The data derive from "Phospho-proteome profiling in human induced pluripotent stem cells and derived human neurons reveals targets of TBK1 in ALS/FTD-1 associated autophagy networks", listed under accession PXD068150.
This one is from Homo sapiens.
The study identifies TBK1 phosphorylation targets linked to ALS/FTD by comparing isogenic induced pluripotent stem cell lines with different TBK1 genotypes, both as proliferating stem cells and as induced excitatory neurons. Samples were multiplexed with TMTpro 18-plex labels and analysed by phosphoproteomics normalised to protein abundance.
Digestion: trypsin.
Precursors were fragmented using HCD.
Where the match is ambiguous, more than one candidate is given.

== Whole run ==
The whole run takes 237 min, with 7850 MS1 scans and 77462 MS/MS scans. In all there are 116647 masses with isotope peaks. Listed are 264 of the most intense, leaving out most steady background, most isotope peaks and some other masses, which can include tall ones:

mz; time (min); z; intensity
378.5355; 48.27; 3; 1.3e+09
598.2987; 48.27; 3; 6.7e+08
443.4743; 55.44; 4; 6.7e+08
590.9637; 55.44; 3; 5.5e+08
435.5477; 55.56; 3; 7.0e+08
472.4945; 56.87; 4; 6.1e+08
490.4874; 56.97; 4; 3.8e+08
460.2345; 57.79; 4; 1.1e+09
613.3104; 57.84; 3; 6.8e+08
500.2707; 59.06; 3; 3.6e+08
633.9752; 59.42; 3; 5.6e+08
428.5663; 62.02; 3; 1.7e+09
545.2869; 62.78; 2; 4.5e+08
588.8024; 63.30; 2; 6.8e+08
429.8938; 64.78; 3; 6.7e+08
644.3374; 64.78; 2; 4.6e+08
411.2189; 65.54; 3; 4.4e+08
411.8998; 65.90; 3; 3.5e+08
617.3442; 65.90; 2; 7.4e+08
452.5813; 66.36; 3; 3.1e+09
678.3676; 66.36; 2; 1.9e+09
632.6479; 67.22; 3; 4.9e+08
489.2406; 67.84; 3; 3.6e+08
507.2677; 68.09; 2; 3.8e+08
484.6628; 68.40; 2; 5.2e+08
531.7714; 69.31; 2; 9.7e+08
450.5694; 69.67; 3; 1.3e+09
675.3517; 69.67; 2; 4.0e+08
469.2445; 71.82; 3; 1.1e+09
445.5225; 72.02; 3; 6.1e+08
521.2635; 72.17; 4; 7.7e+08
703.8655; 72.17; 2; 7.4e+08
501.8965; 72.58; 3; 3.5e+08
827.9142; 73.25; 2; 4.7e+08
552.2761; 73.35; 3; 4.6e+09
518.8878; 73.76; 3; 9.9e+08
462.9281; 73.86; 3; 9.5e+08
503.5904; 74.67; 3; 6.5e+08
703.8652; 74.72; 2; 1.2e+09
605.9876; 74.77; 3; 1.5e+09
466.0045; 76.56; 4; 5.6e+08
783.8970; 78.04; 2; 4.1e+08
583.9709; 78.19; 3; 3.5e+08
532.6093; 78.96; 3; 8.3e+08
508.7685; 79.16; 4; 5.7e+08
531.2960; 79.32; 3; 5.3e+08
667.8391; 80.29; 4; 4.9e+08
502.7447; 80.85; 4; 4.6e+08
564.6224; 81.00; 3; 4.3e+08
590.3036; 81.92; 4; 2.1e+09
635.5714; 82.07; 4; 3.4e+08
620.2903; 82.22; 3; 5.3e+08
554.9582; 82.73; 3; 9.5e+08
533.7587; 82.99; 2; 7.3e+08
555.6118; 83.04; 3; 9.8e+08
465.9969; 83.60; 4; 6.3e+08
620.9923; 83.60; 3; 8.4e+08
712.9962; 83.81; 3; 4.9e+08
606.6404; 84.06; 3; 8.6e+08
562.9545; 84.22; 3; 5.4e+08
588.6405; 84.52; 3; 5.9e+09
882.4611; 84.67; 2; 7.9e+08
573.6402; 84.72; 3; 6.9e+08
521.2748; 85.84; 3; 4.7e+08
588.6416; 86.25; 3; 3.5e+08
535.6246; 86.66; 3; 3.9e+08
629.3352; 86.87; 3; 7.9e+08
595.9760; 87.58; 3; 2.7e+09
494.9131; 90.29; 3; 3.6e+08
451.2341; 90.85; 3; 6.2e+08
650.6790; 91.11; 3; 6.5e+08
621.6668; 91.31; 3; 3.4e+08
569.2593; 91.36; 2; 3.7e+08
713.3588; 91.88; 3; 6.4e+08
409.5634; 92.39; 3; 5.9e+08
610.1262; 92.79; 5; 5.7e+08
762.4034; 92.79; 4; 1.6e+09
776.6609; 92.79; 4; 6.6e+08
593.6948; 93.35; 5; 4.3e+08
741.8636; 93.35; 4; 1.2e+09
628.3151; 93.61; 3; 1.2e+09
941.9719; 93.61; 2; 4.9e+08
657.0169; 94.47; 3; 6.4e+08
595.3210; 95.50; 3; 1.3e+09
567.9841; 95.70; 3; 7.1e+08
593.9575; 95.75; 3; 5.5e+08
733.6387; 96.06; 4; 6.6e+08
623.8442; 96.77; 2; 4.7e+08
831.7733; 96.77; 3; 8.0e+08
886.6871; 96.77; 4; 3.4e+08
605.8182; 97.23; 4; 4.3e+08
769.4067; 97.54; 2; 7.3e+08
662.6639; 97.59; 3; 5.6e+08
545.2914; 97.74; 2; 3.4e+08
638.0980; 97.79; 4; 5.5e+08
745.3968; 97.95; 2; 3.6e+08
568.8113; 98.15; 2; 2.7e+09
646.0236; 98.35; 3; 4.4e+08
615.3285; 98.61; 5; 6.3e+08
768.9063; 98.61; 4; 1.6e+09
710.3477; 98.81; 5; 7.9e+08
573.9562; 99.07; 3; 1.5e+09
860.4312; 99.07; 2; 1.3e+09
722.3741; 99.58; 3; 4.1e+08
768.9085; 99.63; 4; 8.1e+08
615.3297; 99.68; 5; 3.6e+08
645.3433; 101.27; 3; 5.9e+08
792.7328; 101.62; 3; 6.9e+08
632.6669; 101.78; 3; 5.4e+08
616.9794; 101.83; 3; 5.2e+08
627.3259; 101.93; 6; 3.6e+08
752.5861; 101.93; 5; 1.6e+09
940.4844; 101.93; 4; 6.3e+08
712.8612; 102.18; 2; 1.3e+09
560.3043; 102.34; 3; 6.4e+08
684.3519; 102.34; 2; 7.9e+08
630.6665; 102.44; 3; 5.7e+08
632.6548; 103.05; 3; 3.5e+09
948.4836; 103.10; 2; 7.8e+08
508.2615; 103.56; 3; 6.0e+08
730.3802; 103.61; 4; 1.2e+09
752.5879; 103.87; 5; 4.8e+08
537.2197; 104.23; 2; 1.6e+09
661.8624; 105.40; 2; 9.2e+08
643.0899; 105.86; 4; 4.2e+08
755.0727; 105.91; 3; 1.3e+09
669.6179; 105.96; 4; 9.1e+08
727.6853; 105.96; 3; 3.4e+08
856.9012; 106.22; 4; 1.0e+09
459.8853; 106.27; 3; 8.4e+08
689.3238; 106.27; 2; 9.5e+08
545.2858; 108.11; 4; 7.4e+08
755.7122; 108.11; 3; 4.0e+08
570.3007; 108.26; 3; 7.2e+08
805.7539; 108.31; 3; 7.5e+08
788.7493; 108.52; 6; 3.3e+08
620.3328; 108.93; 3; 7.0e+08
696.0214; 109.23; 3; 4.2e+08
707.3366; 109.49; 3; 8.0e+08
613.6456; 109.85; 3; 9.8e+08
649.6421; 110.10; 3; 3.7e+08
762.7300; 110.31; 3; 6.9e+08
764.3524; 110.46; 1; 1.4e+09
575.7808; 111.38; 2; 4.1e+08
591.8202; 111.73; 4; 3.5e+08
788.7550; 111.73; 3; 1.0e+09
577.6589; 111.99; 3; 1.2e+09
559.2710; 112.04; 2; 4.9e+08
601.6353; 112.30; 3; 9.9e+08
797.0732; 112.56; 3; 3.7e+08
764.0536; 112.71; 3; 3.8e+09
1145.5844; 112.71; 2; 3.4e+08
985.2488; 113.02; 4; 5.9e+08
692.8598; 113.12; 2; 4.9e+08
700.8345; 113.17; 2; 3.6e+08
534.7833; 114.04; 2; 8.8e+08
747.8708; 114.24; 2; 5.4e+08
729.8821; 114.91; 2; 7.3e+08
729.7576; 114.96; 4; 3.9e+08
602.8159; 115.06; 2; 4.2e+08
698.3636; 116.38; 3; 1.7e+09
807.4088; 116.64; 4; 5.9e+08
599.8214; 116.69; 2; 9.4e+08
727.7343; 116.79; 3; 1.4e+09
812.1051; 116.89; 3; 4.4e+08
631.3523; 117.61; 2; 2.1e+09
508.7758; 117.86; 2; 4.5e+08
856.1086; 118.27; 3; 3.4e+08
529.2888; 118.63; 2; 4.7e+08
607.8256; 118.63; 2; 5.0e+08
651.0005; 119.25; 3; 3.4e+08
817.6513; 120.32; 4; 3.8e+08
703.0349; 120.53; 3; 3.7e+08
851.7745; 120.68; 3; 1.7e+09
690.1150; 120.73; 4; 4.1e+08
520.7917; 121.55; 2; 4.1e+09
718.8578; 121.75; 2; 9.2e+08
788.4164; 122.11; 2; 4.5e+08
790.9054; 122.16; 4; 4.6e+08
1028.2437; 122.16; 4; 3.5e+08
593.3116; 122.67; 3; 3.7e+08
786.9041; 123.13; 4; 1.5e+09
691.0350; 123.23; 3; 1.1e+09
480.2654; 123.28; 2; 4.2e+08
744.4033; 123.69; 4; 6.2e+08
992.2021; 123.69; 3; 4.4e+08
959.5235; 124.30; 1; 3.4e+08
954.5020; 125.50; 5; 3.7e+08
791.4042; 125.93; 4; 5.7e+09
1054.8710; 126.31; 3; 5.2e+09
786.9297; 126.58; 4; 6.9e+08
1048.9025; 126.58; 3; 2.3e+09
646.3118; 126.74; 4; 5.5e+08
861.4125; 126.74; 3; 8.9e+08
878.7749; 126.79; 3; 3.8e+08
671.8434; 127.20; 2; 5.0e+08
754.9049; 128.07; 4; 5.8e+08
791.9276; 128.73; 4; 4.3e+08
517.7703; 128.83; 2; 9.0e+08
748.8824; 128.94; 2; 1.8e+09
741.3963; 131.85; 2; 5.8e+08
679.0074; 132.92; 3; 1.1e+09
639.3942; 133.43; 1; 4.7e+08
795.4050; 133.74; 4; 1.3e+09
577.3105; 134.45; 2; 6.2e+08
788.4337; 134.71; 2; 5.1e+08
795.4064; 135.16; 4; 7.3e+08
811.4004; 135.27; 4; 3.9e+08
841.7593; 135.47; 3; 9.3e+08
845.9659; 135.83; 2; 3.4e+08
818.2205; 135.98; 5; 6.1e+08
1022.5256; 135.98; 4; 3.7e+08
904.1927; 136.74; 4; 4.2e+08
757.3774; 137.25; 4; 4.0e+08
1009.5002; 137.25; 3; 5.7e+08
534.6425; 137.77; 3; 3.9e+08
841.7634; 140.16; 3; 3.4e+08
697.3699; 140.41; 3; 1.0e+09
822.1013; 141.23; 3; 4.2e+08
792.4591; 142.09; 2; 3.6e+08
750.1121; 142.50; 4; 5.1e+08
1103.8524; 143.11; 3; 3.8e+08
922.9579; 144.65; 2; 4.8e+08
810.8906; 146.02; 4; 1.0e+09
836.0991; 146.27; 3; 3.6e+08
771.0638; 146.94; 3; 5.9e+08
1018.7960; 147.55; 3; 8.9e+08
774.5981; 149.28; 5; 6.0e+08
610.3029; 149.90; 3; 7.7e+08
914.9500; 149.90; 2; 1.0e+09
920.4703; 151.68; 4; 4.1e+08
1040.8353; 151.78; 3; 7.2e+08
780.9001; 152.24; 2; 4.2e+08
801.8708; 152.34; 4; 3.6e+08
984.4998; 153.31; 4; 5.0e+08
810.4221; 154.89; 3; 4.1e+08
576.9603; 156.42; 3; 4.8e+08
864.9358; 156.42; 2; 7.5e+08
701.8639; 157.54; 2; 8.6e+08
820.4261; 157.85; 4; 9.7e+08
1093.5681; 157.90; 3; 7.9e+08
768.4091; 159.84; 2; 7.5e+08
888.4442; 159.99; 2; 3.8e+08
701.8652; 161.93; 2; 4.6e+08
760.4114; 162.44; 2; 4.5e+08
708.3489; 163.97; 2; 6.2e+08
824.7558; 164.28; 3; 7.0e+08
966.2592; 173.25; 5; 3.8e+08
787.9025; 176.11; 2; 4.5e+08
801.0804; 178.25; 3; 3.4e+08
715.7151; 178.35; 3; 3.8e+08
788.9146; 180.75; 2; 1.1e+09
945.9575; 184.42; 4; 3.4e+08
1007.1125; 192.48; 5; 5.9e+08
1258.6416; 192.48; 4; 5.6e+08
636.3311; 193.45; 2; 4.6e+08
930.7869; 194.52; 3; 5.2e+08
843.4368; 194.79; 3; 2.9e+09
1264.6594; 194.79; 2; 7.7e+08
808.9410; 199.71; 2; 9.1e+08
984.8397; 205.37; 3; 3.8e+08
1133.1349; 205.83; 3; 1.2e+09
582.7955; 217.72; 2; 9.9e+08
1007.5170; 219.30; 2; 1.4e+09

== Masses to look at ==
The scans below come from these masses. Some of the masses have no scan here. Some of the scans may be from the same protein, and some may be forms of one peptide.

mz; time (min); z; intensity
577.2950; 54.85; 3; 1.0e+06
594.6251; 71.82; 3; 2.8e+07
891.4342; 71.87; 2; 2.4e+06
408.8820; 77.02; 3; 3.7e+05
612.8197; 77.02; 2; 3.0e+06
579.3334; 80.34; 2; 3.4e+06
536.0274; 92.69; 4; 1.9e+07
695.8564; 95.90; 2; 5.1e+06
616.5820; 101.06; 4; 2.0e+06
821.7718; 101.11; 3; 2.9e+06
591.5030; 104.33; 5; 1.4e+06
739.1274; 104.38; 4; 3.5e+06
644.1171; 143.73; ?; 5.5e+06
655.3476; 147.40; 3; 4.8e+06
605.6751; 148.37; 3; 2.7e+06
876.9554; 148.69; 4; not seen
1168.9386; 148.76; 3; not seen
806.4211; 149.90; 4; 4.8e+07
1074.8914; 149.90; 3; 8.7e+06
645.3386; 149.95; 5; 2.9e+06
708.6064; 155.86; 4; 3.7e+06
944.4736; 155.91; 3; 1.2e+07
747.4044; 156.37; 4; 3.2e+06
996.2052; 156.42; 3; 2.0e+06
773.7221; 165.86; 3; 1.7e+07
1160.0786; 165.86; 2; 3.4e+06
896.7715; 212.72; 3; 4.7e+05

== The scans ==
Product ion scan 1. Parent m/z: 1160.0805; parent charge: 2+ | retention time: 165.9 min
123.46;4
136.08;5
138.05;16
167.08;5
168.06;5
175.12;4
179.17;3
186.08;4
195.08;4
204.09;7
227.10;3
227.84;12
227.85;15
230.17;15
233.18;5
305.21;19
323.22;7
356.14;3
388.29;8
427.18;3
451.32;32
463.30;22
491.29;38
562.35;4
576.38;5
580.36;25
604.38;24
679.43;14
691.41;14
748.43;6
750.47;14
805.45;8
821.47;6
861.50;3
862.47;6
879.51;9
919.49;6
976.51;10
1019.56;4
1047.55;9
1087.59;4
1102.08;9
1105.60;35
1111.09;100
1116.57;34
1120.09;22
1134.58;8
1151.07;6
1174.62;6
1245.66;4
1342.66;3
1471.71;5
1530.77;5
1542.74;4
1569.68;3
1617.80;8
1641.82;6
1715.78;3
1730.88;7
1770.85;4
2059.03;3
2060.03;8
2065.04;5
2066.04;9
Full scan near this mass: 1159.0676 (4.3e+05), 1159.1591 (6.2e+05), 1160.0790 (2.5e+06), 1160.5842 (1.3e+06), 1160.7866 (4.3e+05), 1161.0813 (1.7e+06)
Candidates:
1) [TMTpro]-WISGGGGGAS[Phospho]PEEAVEK[TMTpro] (near certain)
From: Ubiquitin carboxyl-terminal hydrolase 51 (USP51, Q70EK9)
Fragment annotation: 1111.09 = prec-H3PO4++ | 491.29 = b1+ | 1105.60 = y7+ | 1116.57 = b10-H3PO4+ | 451.32 = y1+ | 580.36 = y2+ | 604.38 = b2+ | 463.30 = a1+ | 305.21 = cleaved tag | 750.47 = y4+ | 679.43 = y3+ | 691.41 = b3+ | 976.51 = b8+ | 879.51 = y5+ | 1047.55 = b9+ | 805.45 = b5+ | 1617.80 = y15-H3PO4+ | 1730.88 = y16-H3PO4+ | 919.49 = b7+ | 748.43 = b4+ | 862.47 = b6+ | 1641.82 = b15-H3PO4+ | 1174.62 = y8-H3PO4+ | 1151.07 = prec-H2O++ | 1471.71 = b13-H3PO4+ | 1530.77 = y14-H3PO4+ | 576.38 = a2+ | 1770.85 = b16-H3PO4+ | 562.35 = y2-H2O+ | 1245.66 = y9-H3PO4+ | 1019.56 = a9+ | 1087.59 = y7-H2O+ | 1542.74 = b14-H3PO4+ | 1342.66 = b12-H3PO4+ | 227.10 = internal-PE | 861.50 = y5-H2O+ | 1715.78 = y15+ | 1569.68 = b13+ | 427.18 = internal-PEEA | 356.14 = internal-PEE

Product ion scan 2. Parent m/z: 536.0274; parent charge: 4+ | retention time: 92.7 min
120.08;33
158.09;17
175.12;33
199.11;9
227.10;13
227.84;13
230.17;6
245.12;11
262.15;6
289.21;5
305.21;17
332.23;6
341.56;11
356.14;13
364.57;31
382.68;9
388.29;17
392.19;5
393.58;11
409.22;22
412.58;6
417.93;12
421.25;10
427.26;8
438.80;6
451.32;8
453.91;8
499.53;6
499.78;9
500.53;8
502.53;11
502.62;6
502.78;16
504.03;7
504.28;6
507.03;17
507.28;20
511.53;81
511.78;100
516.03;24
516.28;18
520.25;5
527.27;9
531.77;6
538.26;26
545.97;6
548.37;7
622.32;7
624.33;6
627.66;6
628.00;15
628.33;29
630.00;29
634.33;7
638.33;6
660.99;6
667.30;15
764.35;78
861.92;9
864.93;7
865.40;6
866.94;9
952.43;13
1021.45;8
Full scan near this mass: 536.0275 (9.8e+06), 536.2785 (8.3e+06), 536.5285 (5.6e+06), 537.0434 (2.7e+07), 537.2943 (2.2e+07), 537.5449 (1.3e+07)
Candidates:
1) [TMTpro]-RK[TMTpro]ES[Phospho]STPEEFSR (likely)
2) [TMTpro]-RK[TMTpro]ESST[Phospho]PEEFSR (long shot)
3) [TMTpro]-RK[TMTpro]ESS[Phospho]TPEEFSR (long shot)
From: Citron Rho-interacting kinase (CIT, O14578)
Fragment annotation (top candidate): 511.78 = prec-H3PO4++++ isotope | 511.53 = prec-H3PO4++++ | 764.35 = y6+ | 120.08 = immonium F | 175.12 = y1+ | 538.26 = y4+ | 409.22 = y3+ | 305.21 = cleaved tag | 158.09 = y1-NH3+ | 667.30 = y5+ | 952.43 = y8+ | 227.10 = internal-PE | 356.14 = internal-PEE | 245.12 = y2-NH3+ | 341.56 = b3+++ | 866.94 = b9++ | 199.11 = internal-TP | 382.68 = y6++ | 1021.45 = y9-H3PO4+ | 865.40 = y7+ | 262.15 = y2+ | 531.77 = prec-NH3++++ | 438.80 = b2-NH3++ | 520.25 = y4-H2O+ | 392.19 = y3-NH3+

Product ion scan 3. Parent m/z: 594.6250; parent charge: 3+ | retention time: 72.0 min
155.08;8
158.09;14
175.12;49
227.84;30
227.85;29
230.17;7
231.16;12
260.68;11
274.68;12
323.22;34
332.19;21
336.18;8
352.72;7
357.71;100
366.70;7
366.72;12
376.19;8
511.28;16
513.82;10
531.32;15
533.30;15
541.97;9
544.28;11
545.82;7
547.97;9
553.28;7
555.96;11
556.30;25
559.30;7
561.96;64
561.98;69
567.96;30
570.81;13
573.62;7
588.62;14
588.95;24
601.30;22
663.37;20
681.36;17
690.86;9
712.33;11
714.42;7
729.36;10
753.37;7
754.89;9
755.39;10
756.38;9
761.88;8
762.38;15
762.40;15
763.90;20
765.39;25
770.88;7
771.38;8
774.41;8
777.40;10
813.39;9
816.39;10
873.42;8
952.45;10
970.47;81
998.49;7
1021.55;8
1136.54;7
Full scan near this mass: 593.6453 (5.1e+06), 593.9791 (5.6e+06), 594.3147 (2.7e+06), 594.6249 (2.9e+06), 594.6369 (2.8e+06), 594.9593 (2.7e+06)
Candidates:
1) [TMTpro]-RSPS[Phospho]PGSQGPAGSGR (near certain)
From: Isoform 4 of RNA polymerase II subunit A C-terminal domain phosphatase (CTDP1, Q9Y5B0-4)
Fragment annotation: 357.71 = b4-H3PO4++ | 970.47 = y11+ | 561.96 = prec-H3PO4+++ | 175.12 = y1+ | 588.95 = prec-NH3+++ | 601.30 = y7+ | 531.32 = b2-NH3+ | 158.09 = y1-NH3+ | 588.62 = prec-H2O+++ | 570.81 = b9-H3PO4++ | 274.68 = b2++ | 231.16 = b1++ | 544.28 = y6+ | 712.33 = y8-NH3+ | 816.39 = y9+ | 729.36 = y8+ | 952.45 = y11-H2O+ | 755.39 = b14-H3PO4++ | 155.08 = internal-PG | 376.19 = y4+ | 873.42 = y10+ | 714.42 = b4-H3PO4+ | 1136.54 = y13-H3PO4+

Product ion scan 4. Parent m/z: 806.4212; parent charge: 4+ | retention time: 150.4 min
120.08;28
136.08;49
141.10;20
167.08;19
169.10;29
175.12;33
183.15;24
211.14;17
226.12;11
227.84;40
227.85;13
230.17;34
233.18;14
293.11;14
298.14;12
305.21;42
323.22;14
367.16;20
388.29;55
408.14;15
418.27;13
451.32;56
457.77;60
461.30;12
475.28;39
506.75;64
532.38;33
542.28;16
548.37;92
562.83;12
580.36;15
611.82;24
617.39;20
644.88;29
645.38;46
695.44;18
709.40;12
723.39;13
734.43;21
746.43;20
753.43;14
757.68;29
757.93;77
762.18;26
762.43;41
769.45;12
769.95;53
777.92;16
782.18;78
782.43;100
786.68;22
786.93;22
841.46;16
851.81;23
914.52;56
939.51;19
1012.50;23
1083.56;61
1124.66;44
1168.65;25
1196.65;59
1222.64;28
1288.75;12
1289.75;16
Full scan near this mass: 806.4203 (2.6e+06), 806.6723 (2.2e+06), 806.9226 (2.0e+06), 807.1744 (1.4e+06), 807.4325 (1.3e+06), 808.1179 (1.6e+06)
Candidates:
1) [TMTpro]-TS[Phospho]PLK[TMTpro]DNPS[Phospho]PEPQLDDIK[TMTpro]R (very likely)
From: ELL-associated factor 1 (EAF1, Q96JC9)
Fragment annotation: 757.93 = y10++ | 645.38 = y8++ isotope | 305.21 = cleaved tag | 475.28 = b2-H3PO4+ | 175.12 = y1+ | 644.88 = y8++ | 1289.75 = y8+ isotope | 418.27 = y4++ | 1288.75 = y8+ | 709.40 = y9++

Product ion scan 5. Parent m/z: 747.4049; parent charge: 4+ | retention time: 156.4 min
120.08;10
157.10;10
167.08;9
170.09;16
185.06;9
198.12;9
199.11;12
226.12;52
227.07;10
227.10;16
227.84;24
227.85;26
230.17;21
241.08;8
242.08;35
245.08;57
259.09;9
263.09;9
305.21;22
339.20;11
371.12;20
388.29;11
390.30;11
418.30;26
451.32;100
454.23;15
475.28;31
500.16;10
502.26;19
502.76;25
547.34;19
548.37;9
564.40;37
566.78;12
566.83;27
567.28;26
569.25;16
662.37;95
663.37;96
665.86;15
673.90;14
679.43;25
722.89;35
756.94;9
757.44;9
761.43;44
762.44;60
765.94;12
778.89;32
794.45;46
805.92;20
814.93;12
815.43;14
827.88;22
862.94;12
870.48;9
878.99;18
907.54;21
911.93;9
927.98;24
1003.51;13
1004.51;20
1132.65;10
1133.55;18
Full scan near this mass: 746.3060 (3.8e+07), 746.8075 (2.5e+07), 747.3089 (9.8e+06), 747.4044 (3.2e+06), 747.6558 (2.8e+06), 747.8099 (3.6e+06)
Candidates:
1) [TMTpro]-TS[Phospho]PLK[TMTpro]DNPSPEPQLDDIK[TMTpro] (very likely)
2) [TMTpro]-T[Phospho]SPLK[TMTpro]DNPSPEPQLDDIK[TMTpro] (long shot)
From: ELL-associated factor 1 (EAF1, Q96JC9)
Fragment annotation (top candidate): 451.32 = y1+ | 794.45 = y4+ | 564.40 = y2+ | 722.89 = b7++ | 475.28 = b2-H3PO4+ | 566.83 = y7++ | 679.43 = y3+ | 927.98 = b11++ | 305.21 = cleaved tag | 907.54 = y5+ | 805.92 = b9-H2O++ | 878.99 = b11-H3PO4++ | 569.25 = internal-PQLDD | 665.86 = b6++ | 454.23 = internal-PQLD | 815.43 = b9++ isotope | 673.90 = b7-H3PO4++ | 814.93 = b9++ | 765.94 = b9-H3PO4++ | 339.20 = internal-PQL | 1132.65 = y7+

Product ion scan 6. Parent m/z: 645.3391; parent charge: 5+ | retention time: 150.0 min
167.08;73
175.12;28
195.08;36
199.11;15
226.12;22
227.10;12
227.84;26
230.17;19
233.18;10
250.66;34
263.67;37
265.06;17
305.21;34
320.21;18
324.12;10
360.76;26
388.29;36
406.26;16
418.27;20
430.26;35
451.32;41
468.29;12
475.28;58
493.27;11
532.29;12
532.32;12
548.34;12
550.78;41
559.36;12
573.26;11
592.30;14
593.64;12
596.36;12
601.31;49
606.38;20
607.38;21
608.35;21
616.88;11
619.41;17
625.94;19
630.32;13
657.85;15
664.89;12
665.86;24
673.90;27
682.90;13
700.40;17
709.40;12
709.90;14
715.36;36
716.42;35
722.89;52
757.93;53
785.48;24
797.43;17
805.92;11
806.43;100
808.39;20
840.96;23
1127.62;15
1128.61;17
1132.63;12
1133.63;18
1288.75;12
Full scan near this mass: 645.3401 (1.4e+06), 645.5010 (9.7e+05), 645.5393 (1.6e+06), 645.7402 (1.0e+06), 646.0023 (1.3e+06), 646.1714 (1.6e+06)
The same neutral mass as scan 4, in a different charge state and at about the same time. Recurring here: that scan's y1+, y4++, y8+, y9++ and y10++.
Candidates:
1) [TMTpro]-TS[Phospho]PLK[TMTpro]DNPS[Phospho]PEPQLDDIK[TMTpro]R (near certain)
From: ELL-associated factor 1 (EAF1, Q96JC9)
Fragment annotation: 475.28 = b2-H3PO4+ | 757.93 = y10++ | 722.89 = b7++ | 430.26 = y8+++ | 305.21 = cleaved tag | 175.12 = y1+ | 673.90 = b7-H3PO4++ | 360.76 = y3++ | 665.86 = b6++ | 840.96 = y12-H3PO4++ | 608.35 = b5++ | 418.27 = y4++ | 700.40 = y9-H2O++ | 406.26 = b1+ | 709.90 = y9++ isotope | 532.32 = y6++ | 1288.75 = y8+ | 559.36 = b5-H3PO4++ | 593.64 = y12+++ | 596.36 = y7++ | 709.40 = y9++ | 805.92 = b9-H3PO4++ | 573.26 = b2+ | 616.88 = b6-H3PO4++

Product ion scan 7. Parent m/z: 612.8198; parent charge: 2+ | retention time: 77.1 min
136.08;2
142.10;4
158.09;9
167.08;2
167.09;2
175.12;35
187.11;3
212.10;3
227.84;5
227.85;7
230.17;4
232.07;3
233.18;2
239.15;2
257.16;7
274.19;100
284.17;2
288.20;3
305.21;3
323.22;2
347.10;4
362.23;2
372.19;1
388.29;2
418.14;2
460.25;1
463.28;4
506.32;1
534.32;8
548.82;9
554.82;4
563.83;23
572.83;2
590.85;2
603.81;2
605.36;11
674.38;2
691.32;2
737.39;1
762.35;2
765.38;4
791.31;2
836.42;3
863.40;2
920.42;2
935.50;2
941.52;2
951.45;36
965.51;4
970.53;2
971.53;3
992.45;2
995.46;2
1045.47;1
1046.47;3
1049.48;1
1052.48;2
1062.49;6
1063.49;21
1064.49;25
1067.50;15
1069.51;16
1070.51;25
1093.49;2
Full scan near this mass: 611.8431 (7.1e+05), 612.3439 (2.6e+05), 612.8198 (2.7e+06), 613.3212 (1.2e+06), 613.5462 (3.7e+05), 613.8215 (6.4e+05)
Candidates:
1) [TMTpro]-GTAAC[Carbamidomethyl]ADVR (near certain)
From: Vacuolar protein sorting-associated protein 52 homolog (VPS52, Q8N1B4)
Fragment annotation: 274.19 = y2+ | 951.45 = b7+ | 175.12 = y1+ | 605.36 = b4+ | 158.09 = y1-NH3+ | 534.32 = b3+ | 257.16 = y2-NH3+ | 463.28 = b2+ | 347.10 = internal-C[Carbamidomethyl]AD | 765.38 = b5+ | 232.07 = internal-AC[Carbamidomethyl] | 305.21 = cleaved tag | 836.42 = b6+ | 362.23 = b1+ | 863.40 = y8+ | 762.35 = y7+ | 603.81 = prec-H2O++ | 418.14 = internal-AC[Carbamidomethyl]AD | 691.32 = y6+ | 460.25 = y4+ | 506.32 = a3+ | 372.19 = y3-NH3+ | 737.39 = a5+

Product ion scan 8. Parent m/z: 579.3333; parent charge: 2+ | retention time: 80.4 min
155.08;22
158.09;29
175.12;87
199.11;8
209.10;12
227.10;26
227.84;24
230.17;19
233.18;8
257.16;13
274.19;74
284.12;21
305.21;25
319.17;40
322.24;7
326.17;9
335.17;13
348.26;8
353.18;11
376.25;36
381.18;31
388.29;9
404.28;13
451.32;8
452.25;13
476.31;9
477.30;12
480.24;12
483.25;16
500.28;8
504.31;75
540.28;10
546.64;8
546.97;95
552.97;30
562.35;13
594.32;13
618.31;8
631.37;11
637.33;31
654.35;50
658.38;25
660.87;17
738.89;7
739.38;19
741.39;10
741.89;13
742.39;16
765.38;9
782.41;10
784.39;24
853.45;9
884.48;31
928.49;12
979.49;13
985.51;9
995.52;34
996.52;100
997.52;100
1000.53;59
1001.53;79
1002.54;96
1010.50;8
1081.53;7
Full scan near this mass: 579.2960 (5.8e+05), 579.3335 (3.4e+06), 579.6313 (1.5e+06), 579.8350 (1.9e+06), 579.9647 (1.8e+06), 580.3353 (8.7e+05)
Candidates:
1) [TMTpro]-AQPGPEVR (near certain)
From: Isoform 4 of RNA polymerase II subunit A C-terminal domain phosphatase (CTDP1, Q9Y5B0-4) (or a close relative)
Fragment annotation: 175.12 = y1+ | 504.31 = b2+ | 274.19 = y2+ | 654.35 = y6+ | 319.17 = y6-NH3++ | 376.25 = b1+ | 381.18 = internal-PGPE | 884.48 = b6+ | 637.33 = y6-NH3+ | 158.09 = y1-NH3+ | 305.21 = cleaved tag | 658.38 = b4+ | 284.12 = internal-GPE | 483.25 = y4-NH3+ | 257.16 = y2-NH3+ | 480.24 = internal-PGPEV | 540.28 = y5-NH3+ | 782.41 = y7+ | 765.38 = y7-NH3+ | 326.17 = internal-PEV | 476.31 = a2+ | 348.26 = a1+ | 500.28 = y4+

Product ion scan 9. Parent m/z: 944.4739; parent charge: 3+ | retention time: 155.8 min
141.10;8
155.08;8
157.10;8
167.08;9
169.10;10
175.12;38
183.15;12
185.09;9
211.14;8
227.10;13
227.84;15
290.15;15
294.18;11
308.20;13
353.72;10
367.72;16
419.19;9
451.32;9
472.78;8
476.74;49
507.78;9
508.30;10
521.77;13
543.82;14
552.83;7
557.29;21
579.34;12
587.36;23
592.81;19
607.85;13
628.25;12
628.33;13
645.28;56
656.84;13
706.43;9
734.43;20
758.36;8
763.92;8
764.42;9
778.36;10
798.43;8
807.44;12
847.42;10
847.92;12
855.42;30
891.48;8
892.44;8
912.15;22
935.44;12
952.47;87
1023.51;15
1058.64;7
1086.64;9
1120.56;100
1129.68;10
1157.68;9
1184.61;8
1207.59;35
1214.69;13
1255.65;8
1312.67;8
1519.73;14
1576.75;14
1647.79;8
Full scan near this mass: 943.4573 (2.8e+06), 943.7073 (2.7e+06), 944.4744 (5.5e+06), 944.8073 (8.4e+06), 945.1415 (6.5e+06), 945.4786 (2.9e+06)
Candidates:
1) [TMTpro]-RGS[Phospho]FPLAAAGPSQSPAPPLPEEDR (near certain)
From: Polyisoprenoid diphosphate/phosphate phosphohydrolase PLPP6 (PLPP6, Q8IY26)
Fragment annotation: 1120.56 = y10+ | 952.47 = y8+ | 645.28 = y5+ | 476.74 = y8++ | 175.12 = y1+ | 1207.59 = y11+ | 855.42 = y7+ | 587.36 = b3-H3PO4+ | 557.29 = b7++ | 734.43 = b4-H3PO4+ | 592.81 = b8++ | 367.72 = b4-H3PO4++ | 290.15 = y2+ | 1023.51 = y9+ | 543.82 = b8-H3PO4++ | 1576.75 = y15+ | 1519.73 = y14+ | 521.77 = b6++ | 1214.69 = b10-H3PO4+ | 607.85 = b10-H3PO4++ | 308.20 = internal-PPL | 227.10 = internal-PE | 628.33 = b9++ | 656.84 = b10++ | 847.92 = b14-H2O++ isotope | 183.15 = internal-PL-CO | 935.44 = y8-NH3+ | 807.44 = b14-H3PO4++ | 579.34 = b9-H3PO4++ | 628.25 = y5-NH3+ | 294.18 = b3-H3PO4++ | 508.30 = b7-H3PO4++ | 847.42 = b14-H2O++ | 169.10 = internal-PA | 1157.68 = b9-H3PO4+ | 419.19 = y3+ | 185.09 = internal-PS | 764.42 = b13-H3PO4++ isotope | 1086.64 = b8-H3PO4+ | 167.08 = internal-PS-H2O | 155.08 = internal-GP | 891.48 = b16-H3PO4++ | 763.92 = b13-H3PO4++ | 157.10 = internal-PS-CO | 1647.79 = y16+ | 211.14 = internal-PL | 1255.65 = b9+ | 758.36 = y6+ | 1312.67 = b10+ | 472.78 = b6-H3PO4++ | 141.10 = internal-PA-CO | 1184.61 = b8+

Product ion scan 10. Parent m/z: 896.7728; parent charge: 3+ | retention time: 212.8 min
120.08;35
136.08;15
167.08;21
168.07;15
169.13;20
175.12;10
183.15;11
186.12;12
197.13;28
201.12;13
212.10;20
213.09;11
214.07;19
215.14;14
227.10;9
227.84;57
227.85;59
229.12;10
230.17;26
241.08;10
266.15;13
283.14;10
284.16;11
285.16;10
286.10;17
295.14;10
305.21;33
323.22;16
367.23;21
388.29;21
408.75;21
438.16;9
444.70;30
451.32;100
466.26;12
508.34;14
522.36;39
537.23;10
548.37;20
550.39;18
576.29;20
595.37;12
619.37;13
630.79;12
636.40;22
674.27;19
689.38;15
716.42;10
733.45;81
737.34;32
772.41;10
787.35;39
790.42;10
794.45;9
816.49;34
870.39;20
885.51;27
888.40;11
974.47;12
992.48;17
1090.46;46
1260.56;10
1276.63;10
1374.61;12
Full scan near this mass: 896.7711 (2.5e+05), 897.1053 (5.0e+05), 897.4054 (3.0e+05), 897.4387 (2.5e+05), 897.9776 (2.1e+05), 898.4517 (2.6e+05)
Candidates:
1) [TMTpro]-SS[Phospho]DITSDLGNVLTST[Phospho]PNAK[TMTpro] (likely)
2) [TMTpro]-S[Phospho]SDITSDLGNVLTST[Phospho]PNAK[TMTpro] (long shot)
From: Isoform 2 of Acyl-CoA-binding domain-containing protein 5 (ACBD5, Q5T8D3-2) (or a close relative)
Fragment annotation (top candidate): 451.32 = y1+ | 733.45 = y4+ | 1090.46 = b7+ | 522.36 = y2+ | 787.35 = b4+ | 816.49 = y5-H3PO4+ | 305.21 = cleaved tag | 197.13 = internal-IT-H2O | 636.40 = y3+ | 408.75 = y5-H3PO4++ | 367.23 = y4++ | 870.39 = b5-H2O+ | 212.10 = internal-PN | 576.29 = b3-H3PO4+ | 674.27 = b3+ | 992.48 = b7-H3PO4+ | 689.38 = b4-H3PO4+ | 215.14 = internal-IT | 619.37 = y3-NH3+ | 201.12 = internal-DI-CO | 1374.61 = b10+ | 888.40 = b5+ | 285.16 = internal-LGN | 229.12 = internal-DI | 1276.63 = b10-H3PO4+ | 790.42 = b5-H3PO4+ | 716.42 = y4-NH3+ | 283.14 = internal-PNA | 1260.56 = b9+

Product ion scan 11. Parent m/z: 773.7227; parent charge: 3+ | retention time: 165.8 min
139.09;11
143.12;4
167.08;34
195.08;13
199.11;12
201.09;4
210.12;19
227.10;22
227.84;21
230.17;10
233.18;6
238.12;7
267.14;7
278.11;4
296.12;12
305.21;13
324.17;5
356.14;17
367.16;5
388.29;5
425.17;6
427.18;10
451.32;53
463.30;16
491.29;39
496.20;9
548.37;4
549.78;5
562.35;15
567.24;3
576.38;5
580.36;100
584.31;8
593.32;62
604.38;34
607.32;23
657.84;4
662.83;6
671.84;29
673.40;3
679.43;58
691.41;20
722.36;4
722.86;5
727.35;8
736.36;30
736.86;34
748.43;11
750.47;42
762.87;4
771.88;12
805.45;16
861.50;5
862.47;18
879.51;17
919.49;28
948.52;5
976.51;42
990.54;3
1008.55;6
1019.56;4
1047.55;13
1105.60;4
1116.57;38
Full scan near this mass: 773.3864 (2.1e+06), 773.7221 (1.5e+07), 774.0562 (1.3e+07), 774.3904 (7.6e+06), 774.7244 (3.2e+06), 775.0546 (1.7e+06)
The same neutral mass as scan 1, in a different charge state and at about the same time. Shared peaks include that scan's b8+, b9+, y1+, y2+, y3+, y4+, y5+ and y7+.
Candidates:
1) [TMTpro]-WISGGGGGAS[Phospho]PEEAVEK[TMTpro] (near certain)
From: Ubiquitin carboxyl-terminal hydrolase 51 (USP51, Q70EK9)
Fragment annotation: 580.36 = y2+ | 679.43 = y3+ | 451.32 = y1+ | 976.51 = b8+ | 750.47 = y4+ | 491.29 = b1+ | 1116.57 = b10-H3PO4+ | 604.38 = b2+ | 919.49 = b7+ | 227.10 = internal-PE | 691.41 = b3+ | 862.47 = b6+ | 879.51 = y5+ | 356.14 = internal-PEE | 463.30 = a1+ | 805.45 = b5+ | 562.35 = y2-H2O+ | 1047.55 = b9+ | 305.21 = cleaved tag | 199.11 = internal-PE-CO | 748.43 = b4+ | 427.18 = internal-PEEA | 1008.55 = y6+ | 861.50 = y5-H2O+ | 948.52 = a8+ | 576.38 = a2+ | 1105.60 = y7+ | 1019.56 = a9+ | 201.09 = internal-EA | 990.54 = y6-H2O+ | 673.40 = b3-H2O+

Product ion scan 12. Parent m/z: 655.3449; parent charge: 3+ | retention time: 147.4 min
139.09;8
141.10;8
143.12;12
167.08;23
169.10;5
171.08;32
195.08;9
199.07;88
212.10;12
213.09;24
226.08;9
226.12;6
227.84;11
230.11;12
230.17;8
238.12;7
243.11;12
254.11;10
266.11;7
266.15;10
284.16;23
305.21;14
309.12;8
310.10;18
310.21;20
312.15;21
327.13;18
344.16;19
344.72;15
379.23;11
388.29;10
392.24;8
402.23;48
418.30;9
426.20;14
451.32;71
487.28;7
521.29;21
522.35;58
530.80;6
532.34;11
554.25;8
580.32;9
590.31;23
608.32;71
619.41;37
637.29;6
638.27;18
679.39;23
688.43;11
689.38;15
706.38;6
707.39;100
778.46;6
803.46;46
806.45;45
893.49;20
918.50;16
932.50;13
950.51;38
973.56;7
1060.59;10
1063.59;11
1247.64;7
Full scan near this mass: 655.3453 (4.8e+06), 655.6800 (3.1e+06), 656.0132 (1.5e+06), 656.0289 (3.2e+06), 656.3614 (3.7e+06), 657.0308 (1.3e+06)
Candidates:
1) [TMTpro]-SESVVSGLDS[Phospho]PAK[TMTpro] (near certain)
From: Citron Rho-interacting kinase (CIT, O14578)
Fragment annotation: 707.39 = b4+ | 608.32 = b3+ | 451.32 = y1+ | 522.35 = y2+ | 402.23 = y5-H3PO4++ | 803.46 = y5-H3PO4+ | 806.45 = b5+ | 950.51 = b7+ | 619.41 = y3+ | 679.39 = a4+ | 590.31 = b3-H2O+ | 521.29 = b2+ | 310.21 = y3++ | 893.49 = b6+ | 344.72 = y4-H3PO4++ | 689.38 = b4-H2O+ | 305.21 = cleaved tag | 932.50 = b7-H2O+ | 688.43 = y4-H3PO4+ | 1063.59 = b8+ | 1060.59 = y8-H3PO4+ | 580.32 = a3+ | 392.24 = b1+ | 141.10 = internal-PA-CO | 487.28 = y7-H3PO4++ | 1247.64 = b10-H3PO4+ | 973.56 = y7-H3PO4+ | 530.80 = y8-H3PO4++ | 778.46 = a5+ | 169.10 = internal-PA

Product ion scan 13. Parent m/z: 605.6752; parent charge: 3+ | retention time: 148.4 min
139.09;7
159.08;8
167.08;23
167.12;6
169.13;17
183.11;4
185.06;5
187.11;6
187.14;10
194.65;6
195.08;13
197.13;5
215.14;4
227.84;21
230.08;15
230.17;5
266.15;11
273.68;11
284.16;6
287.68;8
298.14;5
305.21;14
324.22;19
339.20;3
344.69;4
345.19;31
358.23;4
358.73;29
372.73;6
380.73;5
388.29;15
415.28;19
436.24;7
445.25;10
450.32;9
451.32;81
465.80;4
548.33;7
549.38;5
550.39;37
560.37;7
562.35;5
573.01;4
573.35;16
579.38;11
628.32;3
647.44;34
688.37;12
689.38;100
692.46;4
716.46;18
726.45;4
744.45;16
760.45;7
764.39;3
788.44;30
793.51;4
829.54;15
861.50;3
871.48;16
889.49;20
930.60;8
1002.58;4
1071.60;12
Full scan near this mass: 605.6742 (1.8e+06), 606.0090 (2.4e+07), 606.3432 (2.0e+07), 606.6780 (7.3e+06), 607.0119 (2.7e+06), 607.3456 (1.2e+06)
Candidates: no confident match

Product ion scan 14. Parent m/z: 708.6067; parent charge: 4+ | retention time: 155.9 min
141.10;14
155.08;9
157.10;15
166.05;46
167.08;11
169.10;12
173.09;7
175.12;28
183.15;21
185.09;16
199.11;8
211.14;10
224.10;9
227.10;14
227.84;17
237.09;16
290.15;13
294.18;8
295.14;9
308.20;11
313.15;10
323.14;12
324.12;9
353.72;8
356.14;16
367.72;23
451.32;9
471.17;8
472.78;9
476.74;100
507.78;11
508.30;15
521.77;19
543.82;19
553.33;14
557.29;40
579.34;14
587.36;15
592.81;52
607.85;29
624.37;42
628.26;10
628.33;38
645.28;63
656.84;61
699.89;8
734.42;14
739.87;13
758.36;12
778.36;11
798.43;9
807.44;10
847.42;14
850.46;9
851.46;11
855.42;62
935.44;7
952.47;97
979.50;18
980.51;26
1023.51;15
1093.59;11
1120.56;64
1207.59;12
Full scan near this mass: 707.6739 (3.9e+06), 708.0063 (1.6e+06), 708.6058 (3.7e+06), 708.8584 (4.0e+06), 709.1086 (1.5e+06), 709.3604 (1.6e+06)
The same neutral mass as scan 9, in a different charge state and at about the same time. Recurring here: scan 9's y5+, y6+, y7+, y8+, y8++, y9+, y10+ and y11+.
Candidates:
1) [TMTpro]-RGS[Phospho]FPLAAAGPSQSPAPPLPEEDR (near certain)
From: Polyisoprenoid diphosphate/phosphate phosphohydrolase PLPP6 (PLPP6, Q8IY26)
Fragment annotation: 476.74 = y8++ | 952.47 = y8+ | 1120.56 = y10+ | 645.28 = y5+ | 855.42 = y7+ | 656.84 = b10++ | 592.81 = b8++ | 557.29 = b7++ | 628.33 = b9++ | 607.85 = b10-H3PO4++ | 175.12 = y1+ | 367.72 = b4-H3PO4++ | 183.15 = internal-PL-CO | 521.77 = b6++ | 543.82 = b8-H3PO4++ | 356.14 = internal-PEE | 185.09 = internal-PS | 508.30 = b7-H3PO4++ | 157.10 = internal-PS-CO | 1023.51 = y9+ | 587.36 = b3-H3PO4+ | 847.42 = b14-H2O++ | 579.34 = b9-H3PO4++ | 227.10 = internal-PE | 734.42 = b4-H3PO4+ | 141.10 = internal-PA-CO | 739.87 = b12-H2O++ | 290.15 = y2+ | 1207.59 = y11+ | 169.10 = internal-PA | 758.36 = y6+ | 323.14 = y5++ | 167.08 = internal-PS-H2O | 308.20 = internal-PPL | 807.44 = b14-H3PO4++ | 211.14 = internal-PL | 313.15 = internal-PSQ | 628.26 = y5-NH3+ | 155.08 = internal-GP | 472.78 = b6-H3PO4++ | 295.14 = internal-PSQ-H2O | 294.18 = b3-H3PO4++ | 471.17 = internal-PEED | 699.89 = b12-H3PO4++ | 199.11 = internal-PE-CO | 935.44 = y8-NH3+

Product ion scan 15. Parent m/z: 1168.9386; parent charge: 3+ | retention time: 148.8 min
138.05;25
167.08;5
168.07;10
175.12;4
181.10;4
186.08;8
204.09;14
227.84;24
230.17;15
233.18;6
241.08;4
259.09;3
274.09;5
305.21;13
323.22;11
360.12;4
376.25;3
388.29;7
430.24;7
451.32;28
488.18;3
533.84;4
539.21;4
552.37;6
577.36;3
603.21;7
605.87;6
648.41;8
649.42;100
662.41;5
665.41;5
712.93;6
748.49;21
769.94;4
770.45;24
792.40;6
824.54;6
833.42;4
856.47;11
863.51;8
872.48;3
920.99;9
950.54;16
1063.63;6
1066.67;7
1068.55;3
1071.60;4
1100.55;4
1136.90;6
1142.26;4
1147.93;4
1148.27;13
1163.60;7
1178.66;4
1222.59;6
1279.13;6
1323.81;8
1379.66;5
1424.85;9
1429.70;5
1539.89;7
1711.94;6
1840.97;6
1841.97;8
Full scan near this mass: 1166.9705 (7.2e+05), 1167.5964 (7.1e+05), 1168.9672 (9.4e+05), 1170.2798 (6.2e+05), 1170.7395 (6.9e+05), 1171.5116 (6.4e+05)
Candidates:
1) [TMTpro]-SK[TMTpro]LESGLTNGDEPM[Oxidation]DQDLSDVPTK[TMTpro] (very likely)
From: Cleavage and polyadenylation specificity factor subunit 2 (CPSF2, Q9P2I0)
Fragment annotation: 649.42 = y3+ | 451.32 = y1+ | 748.49 = y4+ | 950.54 = y6+ | 305.21 = cleaved tag | 1424.85 = b8+ | 1323.81 = b7+ | 863.51 = y5+ | 1066.67 = b4+ | 603.21 = internal-PM[Oxidation]DQD | 1063.63 = y7+ | 824.54 = b2+ | 605.87 = b6++ | 552.37 = y2+ | 712.93 = b8++ | 662.41 = b7++ | 360.12 = internal-PM[Oxidation]D | 833.42 = y12++ | 533.84 = b4++ | 1178.66 = y8+ | 577.36 = b5++ | 488.18 = internal-PM[Oxidation]DQ

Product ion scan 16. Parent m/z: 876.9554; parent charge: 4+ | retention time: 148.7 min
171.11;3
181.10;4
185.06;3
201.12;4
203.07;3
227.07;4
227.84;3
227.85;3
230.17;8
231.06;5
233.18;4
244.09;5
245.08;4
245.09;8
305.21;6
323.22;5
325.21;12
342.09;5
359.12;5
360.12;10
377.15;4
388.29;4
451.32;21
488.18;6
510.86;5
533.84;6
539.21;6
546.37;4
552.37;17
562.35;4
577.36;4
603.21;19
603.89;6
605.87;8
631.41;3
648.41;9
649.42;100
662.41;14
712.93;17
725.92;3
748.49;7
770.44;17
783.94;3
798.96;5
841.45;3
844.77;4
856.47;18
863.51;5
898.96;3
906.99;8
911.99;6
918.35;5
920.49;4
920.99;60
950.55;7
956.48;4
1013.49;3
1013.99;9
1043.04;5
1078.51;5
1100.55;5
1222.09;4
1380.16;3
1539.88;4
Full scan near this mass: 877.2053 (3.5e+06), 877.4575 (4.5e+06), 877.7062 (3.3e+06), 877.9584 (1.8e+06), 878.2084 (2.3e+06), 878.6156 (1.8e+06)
Same neutral mass as scan 15, in a different charge state and at about the same time. Shared peaks include that scan's b7++, b8++, y1+, y2+, y3+, y4+, y5+ and y6+.
Candidates:
1) [TMTpro]-SK[TMTpro]LESGLTNGDEPM[Oxidation]DQDLSDVPTK[TMTpro] (very likely)
From: Cleavage and polyadenylation specificity factor subunit 2 (CPSF2, Q9P2I0)
Fragment annotation: 649.42 = y3+ | 451.32 = y1+ | 603.21 = internal-PM[Oxidation]DQD | 712.93 = b8++ | 552.37 = y2+ | 662.41 = b7++ | 325.21 = y3++ | 360.12 = internal-PM[Oxidation]D | 245.09 = internal-PM[Oxidation] | 605.87 = b6++ | 748.49 = y4+ | 950.55 = y6+ | 305.21 = cleaved tag | 488.18 = internal-PM[Oxidation]DQ | 911.99 = b12-NH3++ | 533.84 = b4++ | 863.51 = y5+ | 359.12 = internal-DQD | 244.09 = internal-DQ | 577.36 = b5++ | 227.07 = internal-DE-H2O | 920.49 = b12++ | 201.12 = internal-LS | 245.08 = internal-DE | 185.06 = internal-SD-H2O | 631.41 = y3-H2O+ | 203.07 = internal-SD | 171.11 = internal-GL

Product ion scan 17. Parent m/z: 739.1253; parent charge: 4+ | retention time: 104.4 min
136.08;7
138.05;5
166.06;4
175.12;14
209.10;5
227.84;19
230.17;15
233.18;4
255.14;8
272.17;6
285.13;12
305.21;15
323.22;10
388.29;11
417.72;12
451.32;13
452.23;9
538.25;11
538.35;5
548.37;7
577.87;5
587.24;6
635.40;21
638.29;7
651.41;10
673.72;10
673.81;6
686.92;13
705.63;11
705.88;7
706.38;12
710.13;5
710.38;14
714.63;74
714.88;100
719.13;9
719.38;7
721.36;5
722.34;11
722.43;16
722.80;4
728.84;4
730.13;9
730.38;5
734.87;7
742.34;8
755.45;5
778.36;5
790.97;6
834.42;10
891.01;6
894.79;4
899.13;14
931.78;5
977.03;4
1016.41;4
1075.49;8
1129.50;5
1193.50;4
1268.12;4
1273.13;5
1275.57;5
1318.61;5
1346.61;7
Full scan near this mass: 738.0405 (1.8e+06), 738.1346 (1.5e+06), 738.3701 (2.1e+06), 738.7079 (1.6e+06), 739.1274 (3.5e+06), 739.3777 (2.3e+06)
Candidates:
1) [TMTpro]-EREDS[Phospho]GDAEAHAFK[TMTpro]SPSK[TMTpro] (near certain)
From: Bromodomain-containing protein 7 (BRD7, Q9NPI1)
Fragment annotation: 714.88 = prec-H3PO4++++ isotope | 714.63 = prec-H3PO4++++ | 635.40 = y3+ | 722.43 = y4+ | 305.21 = cleaved tag | 686.92 = y7++ | 451.32 = y1+ | 417.72 = b4++ | 538.25 = b7-H3PO4++ | 834.42 = b4+ | 651.41 = y6++ | 452.23 = b5-H3PO4++ | 1075.49 = b7-H3PO4+ | 742.34 = b11-H3PO4++ | 1346.61 = b10-H3PO4+ | 734.87 = prec-NH3++++ | 638.29 = b9-H3PO4++ | 673.81 = b10-H3PO4++ | 790.97 = y9++ | 587.24 = b7++ | 891.01 = y11++ | 1275.57 = b9-H3PO4+ | 538.35 = y2+ | 755.45 = y8++ | 577.87 = y5++ | 209.10 = internal-AH | 977.03 = y13++ | 722.80 = b10++

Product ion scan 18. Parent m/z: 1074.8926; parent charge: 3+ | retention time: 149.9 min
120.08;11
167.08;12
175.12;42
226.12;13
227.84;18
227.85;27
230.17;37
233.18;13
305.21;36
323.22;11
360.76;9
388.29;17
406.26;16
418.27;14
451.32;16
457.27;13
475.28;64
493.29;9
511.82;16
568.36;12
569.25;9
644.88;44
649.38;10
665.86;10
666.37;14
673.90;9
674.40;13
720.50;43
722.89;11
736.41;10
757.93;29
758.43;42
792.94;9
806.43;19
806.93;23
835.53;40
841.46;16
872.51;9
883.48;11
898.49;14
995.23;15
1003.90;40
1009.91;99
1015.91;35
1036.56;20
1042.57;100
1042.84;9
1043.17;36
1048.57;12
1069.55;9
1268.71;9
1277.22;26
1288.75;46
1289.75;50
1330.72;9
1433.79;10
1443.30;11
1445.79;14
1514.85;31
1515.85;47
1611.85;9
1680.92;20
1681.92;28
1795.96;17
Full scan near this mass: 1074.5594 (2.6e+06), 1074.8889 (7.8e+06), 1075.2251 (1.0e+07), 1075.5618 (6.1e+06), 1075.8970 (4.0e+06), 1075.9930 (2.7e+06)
Same neutral mass as scan 4, in a different charge state. Recurring here: that scan's y1+, y4++, y8+, y8++ and y10++.
Candidates:
1) [TMTpro]-TS[Phospho]PLK[TMTpro]DNPS[Phospho]PEPQLDDIK[TMTpro]R (near certain)
From: ELL-associated factor 1 (EAF1, Q96JC9)
Fragment annotation: 475.28 = b2-H3PO4+ | 1289.75 = y8+ isotope | 1515.85 = y10+ isotope | 1288.75 = y8+ | 644.88 = y8++ | 720.50 = y3+ | 175.12 = y1+ | 758.43 = y10++ isotope | 835.53 = y4+ | 305.21 = cleaved tag | 1514.85 = y10+ | 757.93 = y10++ | 1681.92 = y12-H3PO4+ isotope | 1680.92 = y12-H3PO4+ | 406.26 = b1+ | 418.27 = y4++ | 666.37 = b6++ isotope | 674.40 = b7-H3PO4++ isotope | 722.89 = b7++ | 665.86 = b6++ | 673.90 = b7-H3PO4++ | 360.76 = y3++ | 1330.72 = b6+ | 872.51 = internal-PLK[TMTpro]DN | 569.25 = internal-PQLDD

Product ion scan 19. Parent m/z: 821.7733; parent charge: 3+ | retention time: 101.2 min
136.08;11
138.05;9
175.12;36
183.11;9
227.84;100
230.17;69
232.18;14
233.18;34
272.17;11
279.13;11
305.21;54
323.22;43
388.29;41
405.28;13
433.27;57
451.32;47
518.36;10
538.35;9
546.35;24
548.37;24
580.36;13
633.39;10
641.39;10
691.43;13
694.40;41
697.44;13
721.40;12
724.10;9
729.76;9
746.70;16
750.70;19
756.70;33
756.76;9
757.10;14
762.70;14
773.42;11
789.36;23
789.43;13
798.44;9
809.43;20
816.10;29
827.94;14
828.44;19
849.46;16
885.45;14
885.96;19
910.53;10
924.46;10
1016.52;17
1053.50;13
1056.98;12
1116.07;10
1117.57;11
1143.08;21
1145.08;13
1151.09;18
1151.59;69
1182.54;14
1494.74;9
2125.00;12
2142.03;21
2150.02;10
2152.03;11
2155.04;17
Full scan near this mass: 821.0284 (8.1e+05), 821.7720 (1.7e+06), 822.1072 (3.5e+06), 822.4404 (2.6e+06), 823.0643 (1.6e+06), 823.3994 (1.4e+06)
Candidates:
1) [TMTpro]-QISSEK[TMTpro]EEDDNEK[TMTpro] (near certain)
From: Protein CDV3 homolog (CDV3, Q9UKY7)
Fragment annotation: 433.27 = b1+ | 305.21 = cleaved tag | 451.32 = y1+ | 694.40 = y3+ | 816.10 = prec-NH3+++ | 546.35 = b2+ | 809.43 = y4+ | 828.44 = b9++ isotope | 885.96 = b10++ isotope | 849.46 = b5+ | 827.94 = b9++ | 1182.54 = y7+ | 885.45 = b10++ | 1053.50 = y6+ | 405.28 = a1+ | 580.36 = y2+ | 633.39 = b3+ | 641.39 = b6++ | 518.36 = a2+ | 924.46 = y5+

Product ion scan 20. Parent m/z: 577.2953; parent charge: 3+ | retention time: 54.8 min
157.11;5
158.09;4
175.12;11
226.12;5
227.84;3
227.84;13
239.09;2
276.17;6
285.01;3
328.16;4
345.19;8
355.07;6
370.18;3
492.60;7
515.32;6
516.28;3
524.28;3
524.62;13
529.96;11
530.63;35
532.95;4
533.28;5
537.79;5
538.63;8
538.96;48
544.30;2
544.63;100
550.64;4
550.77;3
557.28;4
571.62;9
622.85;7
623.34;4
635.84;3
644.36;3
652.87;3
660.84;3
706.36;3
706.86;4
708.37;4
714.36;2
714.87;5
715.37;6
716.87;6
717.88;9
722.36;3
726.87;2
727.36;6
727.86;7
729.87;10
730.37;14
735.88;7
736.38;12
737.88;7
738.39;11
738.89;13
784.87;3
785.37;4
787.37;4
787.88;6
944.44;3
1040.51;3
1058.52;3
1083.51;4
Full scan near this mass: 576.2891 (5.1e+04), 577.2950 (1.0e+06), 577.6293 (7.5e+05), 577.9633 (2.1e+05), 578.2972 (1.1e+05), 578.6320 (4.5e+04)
Candidates:
1) [TMTpro]-ARPQTSEGRS[Phospho]TR (likely)
2) [TMTpro]-ARPQTSEGRST[Phospho]R (long shot)
From: Keratinocyte differentiation factor 1 (KDF1, Q8NAX2) (or a close relative), if the peptide is right
Fragment annotation (top candidate): 544.63 = prec-H3PO4+++ | 175.12 = y1+ | 571.62 = prec-NH3+++ | 345.19 = y3-H3PO4+ | 515.32 = b2-NH3+ | 276.17 = y2+ | 537.79 = b7++ | 157.11 = y1-H2O+ | 158.09 = y1-NH3+ | 644.36 = b9++ | 550.77 = y10-H3PO4++ | 635.84 = b9-NH3++

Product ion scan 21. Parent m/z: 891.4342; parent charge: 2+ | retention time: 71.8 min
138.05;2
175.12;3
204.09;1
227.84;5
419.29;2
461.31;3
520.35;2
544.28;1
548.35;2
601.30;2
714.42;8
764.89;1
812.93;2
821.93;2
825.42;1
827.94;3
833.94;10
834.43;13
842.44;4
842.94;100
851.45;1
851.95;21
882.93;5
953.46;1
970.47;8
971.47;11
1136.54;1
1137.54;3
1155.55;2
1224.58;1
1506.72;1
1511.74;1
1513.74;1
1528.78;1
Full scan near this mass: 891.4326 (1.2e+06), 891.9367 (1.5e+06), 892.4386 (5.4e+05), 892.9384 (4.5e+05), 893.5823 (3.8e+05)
The same neutral mass as scan 3, at another charge and at about the same time. The peaks in common include scan 3's y1+, y6+, y7+ and y11+.
Candidates:
1) [TMTpro]-RSPS[Phospho]PGSQGPAGSGR (very likely)
From: Isoform 4 of RNA polymerase II subunit A C-terminal domain phosphatase (CTDP1, Q9Y5B0-4)
Fragment annotation: 714.42 = b4-H3PO4+ | 970.47 = y11+ | 842.44 = prec-H3PO4++ | 461.31 = b1+ | 175.12 = y1+ | 548.35 = b2+ | 520.35 = a2+ | 601.30 = y7+ | 1136.54 = y13-H3PO4+ | 544.28 = y6+

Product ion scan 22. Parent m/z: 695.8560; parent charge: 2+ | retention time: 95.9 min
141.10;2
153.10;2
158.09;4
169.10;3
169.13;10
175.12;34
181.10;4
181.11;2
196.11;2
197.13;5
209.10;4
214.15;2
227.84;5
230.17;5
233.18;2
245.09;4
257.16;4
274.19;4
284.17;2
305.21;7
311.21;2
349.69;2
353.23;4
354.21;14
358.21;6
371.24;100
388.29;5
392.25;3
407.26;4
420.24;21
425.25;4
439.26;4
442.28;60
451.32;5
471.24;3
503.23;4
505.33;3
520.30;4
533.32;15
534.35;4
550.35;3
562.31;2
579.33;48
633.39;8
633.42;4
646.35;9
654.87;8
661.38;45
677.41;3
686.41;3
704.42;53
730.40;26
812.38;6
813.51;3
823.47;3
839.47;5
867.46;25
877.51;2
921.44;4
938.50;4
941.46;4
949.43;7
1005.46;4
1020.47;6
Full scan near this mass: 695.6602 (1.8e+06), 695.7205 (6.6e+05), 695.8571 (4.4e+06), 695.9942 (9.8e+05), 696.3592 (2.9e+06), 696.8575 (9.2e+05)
Candidates:
1) [TMTpro]-DLQC[Trioxidation]HAPVR (very likely)
From: Bromodomain-containing protein 7 (BRD7, Q9NPI1)
Fragment annotation: 371.24 = y3+ | 442.28 = y4+ | 579.33 = y5+ | 661.38 = b3+ | 175.12 = y1+ | 420.24 = b1+ | 533.32 = b2+ | 354.21 = y3-NH3+ | 169.13 = internal-PV-CO | 633.39 = a3+ | 305.21 = cleaved tag | 949.43 = b5+ | 812.38 = b4+ | 1020.47 = b6+ | 197.13 = internal-PV | 921.44 = a5+ | 353.23 = y3-H2O+ | 425.25 = y4-NH3+ | 158.09 = y1-NH3+ | 274.19 = y2+ | 209.10 = internal-HA | 257.16 = y2-NH3+ | 392.25 = a1+ | 505.33 = a2+ | 169.10 = internal-AP | 181.11 = internal-HA-CO | 562.31 = y5-NH3+ | 141.10 = internal-AP-CO

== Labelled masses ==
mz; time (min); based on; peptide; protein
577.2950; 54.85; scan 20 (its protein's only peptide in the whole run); [TMTpro]-ARPQTSEGRS[Phospho]TR (uncertain); KDF1 (or a close relative), if the peptide is right (rests on one peptide)
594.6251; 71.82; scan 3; [TMTpro]-RSPS[Phospho]PGSQGPAGSGR; CTDP1
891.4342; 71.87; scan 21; [TMTpro]-RSPS[Phospho]PGSQGPAGSGR; CTDP1
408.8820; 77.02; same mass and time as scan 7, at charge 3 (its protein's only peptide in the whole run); [TMTpro]-GTAAC[Carbamidomethyl]ADVR; VPS52 (rests on one peptide)
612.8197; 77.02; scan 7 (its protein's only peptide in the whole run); [TMTpro]-GTAAC[Carbamidomethyl]ADVR; VPS52 (rests on one peptide)
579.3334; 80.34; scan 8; [TMTpro]-AQPGPEVR; CTDP1 (or a close relative)
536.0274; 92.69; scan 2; [TMTpro]-RK[TMTpro]ES[Phospho]STPEEFSR (site uncertain); CIT
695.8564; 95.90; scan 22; [TMTpro]-DLQC[Trioxidation]HAPVR; BRD7
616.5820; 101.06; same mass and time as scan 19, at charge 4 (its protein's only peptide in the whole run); [TMTpro]-QISSEK[TMTpro]EEDDNEK[TMTpro]; CDV3 (rests on one peptide)
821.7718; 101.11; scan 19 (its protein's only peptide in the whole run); [TMTpro]-QISSEK[TMTpro]EEDDNEK[TMTpro]; CDV3 (rests on one peptide)
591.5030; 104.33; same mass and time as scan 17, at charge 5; [TMTpro]-EREDS[Phospho]GDAEAHAFK[TMTpro]SPSK[TMTpro]; BRD7
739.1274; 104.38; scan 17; [TMTpro]-EREDS[Phospho]GDAEAHAFK[TMTpro]SPSK[TMTpro]; BRD7
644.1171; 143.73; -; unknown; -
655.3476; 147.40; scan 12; [TMTpro]-SESVVSGLDS[Phospho]PAK[TMTpro]; CIT
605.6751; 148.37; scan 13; unknown; -
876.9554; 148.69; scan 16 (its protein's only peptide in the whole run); [TMTpro]-SK[TMTpro]LESGLTNGDEPM[Oxidation]DQDLSDVPTK[TMTpro]; CPSF2 (rests on one peptide)
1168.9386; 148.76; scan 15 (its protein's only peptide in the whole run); [TMTpro]-SK[TMTpro]LESGLTNGDEPM[Oxidation]DQDLSDVPTK[TMTpro]; CPSF2 (rests on one peptide)
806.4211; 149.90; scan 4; [TMTpro]-TS[Phospho]PLK[TMTpro]DNPS[Phospho]PEPQLDDIK[TMTpro]R; EAF1
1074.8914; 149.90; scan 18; [TMTpro]-TS[Phospho]PLK[TMTpro]DNPS[Phospho]PEPQLDDIK[TMTpro]R; EAF1
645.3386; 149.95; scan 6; [TMTpro]-TS[Phospho]PLK[TMTpro]DNPS[Phospho]PEPQLDDIK[TMTpro]R; EAF1
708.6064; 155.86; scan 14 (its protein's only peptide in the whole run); [TMTpro]-RGS[Phospho]FPLAAAGPSQSPAPPLPEEDR; PLPP6 (rests on one peptide)
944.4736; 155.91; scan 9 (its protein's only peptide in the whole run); [TMTpro]-RGS[Phospho]FPLAAAGPSQSPAPPLPEEDR; PLPP6 (rests on one peptide)
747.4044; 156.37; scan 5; [TMTpro]-TS[Phospho]PLK[TMTpro]DNPSPEPQLDDIK[TMTpro] (site uncertain); EAF1
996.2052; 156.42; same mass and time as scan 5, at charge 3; [TMTpro]-TS[Phospho]PLK[TMTpro]DNPSPEPQLDDIK[TMTpro] (site uncertain); EAF1
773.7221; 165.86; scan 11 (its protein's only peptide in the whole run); [TMTpro]-WISGGGGGAS[Phospho]PEEAVEK[TMTpro]; USP51 (rests on one peptide)
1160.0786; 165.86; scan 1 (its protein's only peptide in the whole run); [TMTpro]-WISGGGGGAS[Phospho]PEEAVEK[TMTpro]; USP51 (rests on one peptide)
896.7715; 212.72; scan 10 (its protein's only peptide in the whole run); [TMTpro]-SS[Phospho]DITSDLGNVLTST[Phospho]PNAK[TMTpro] (site uncertain); ACBD5 (or a close relative) (rests on one peptide)

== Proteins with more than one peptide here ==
- Scans 2 and 12: 2 peptides of Citron Rho-interacting kinase (CIT, O14578). These scans cover residues 431-443 and 1340-1351 of its 2027 residues.
- Scans 3, 8 and 21: 2 peptides of Isoform 4 of RNA polymerase II subunit A C-terminal domain phosphatase (CTDP1, Q9Y5B0-4). These scans cover residues 765-772 and 830-844 of its 867 residues. 1 of the peptides could also come from a close relative.
- Scans 4, 5, 6 and 18: 2 peptides of ELL-associated factor 1 (EAF1, Q96JC9). These scans cover residues 157-175 of its 268 residues.
- Scans 17 and 22: 2 peptides of Bromodomain-containing protein 7 (BRD7, Q9NPI1). These scans cover residues 104-112 and 275-292 of its 651 residues.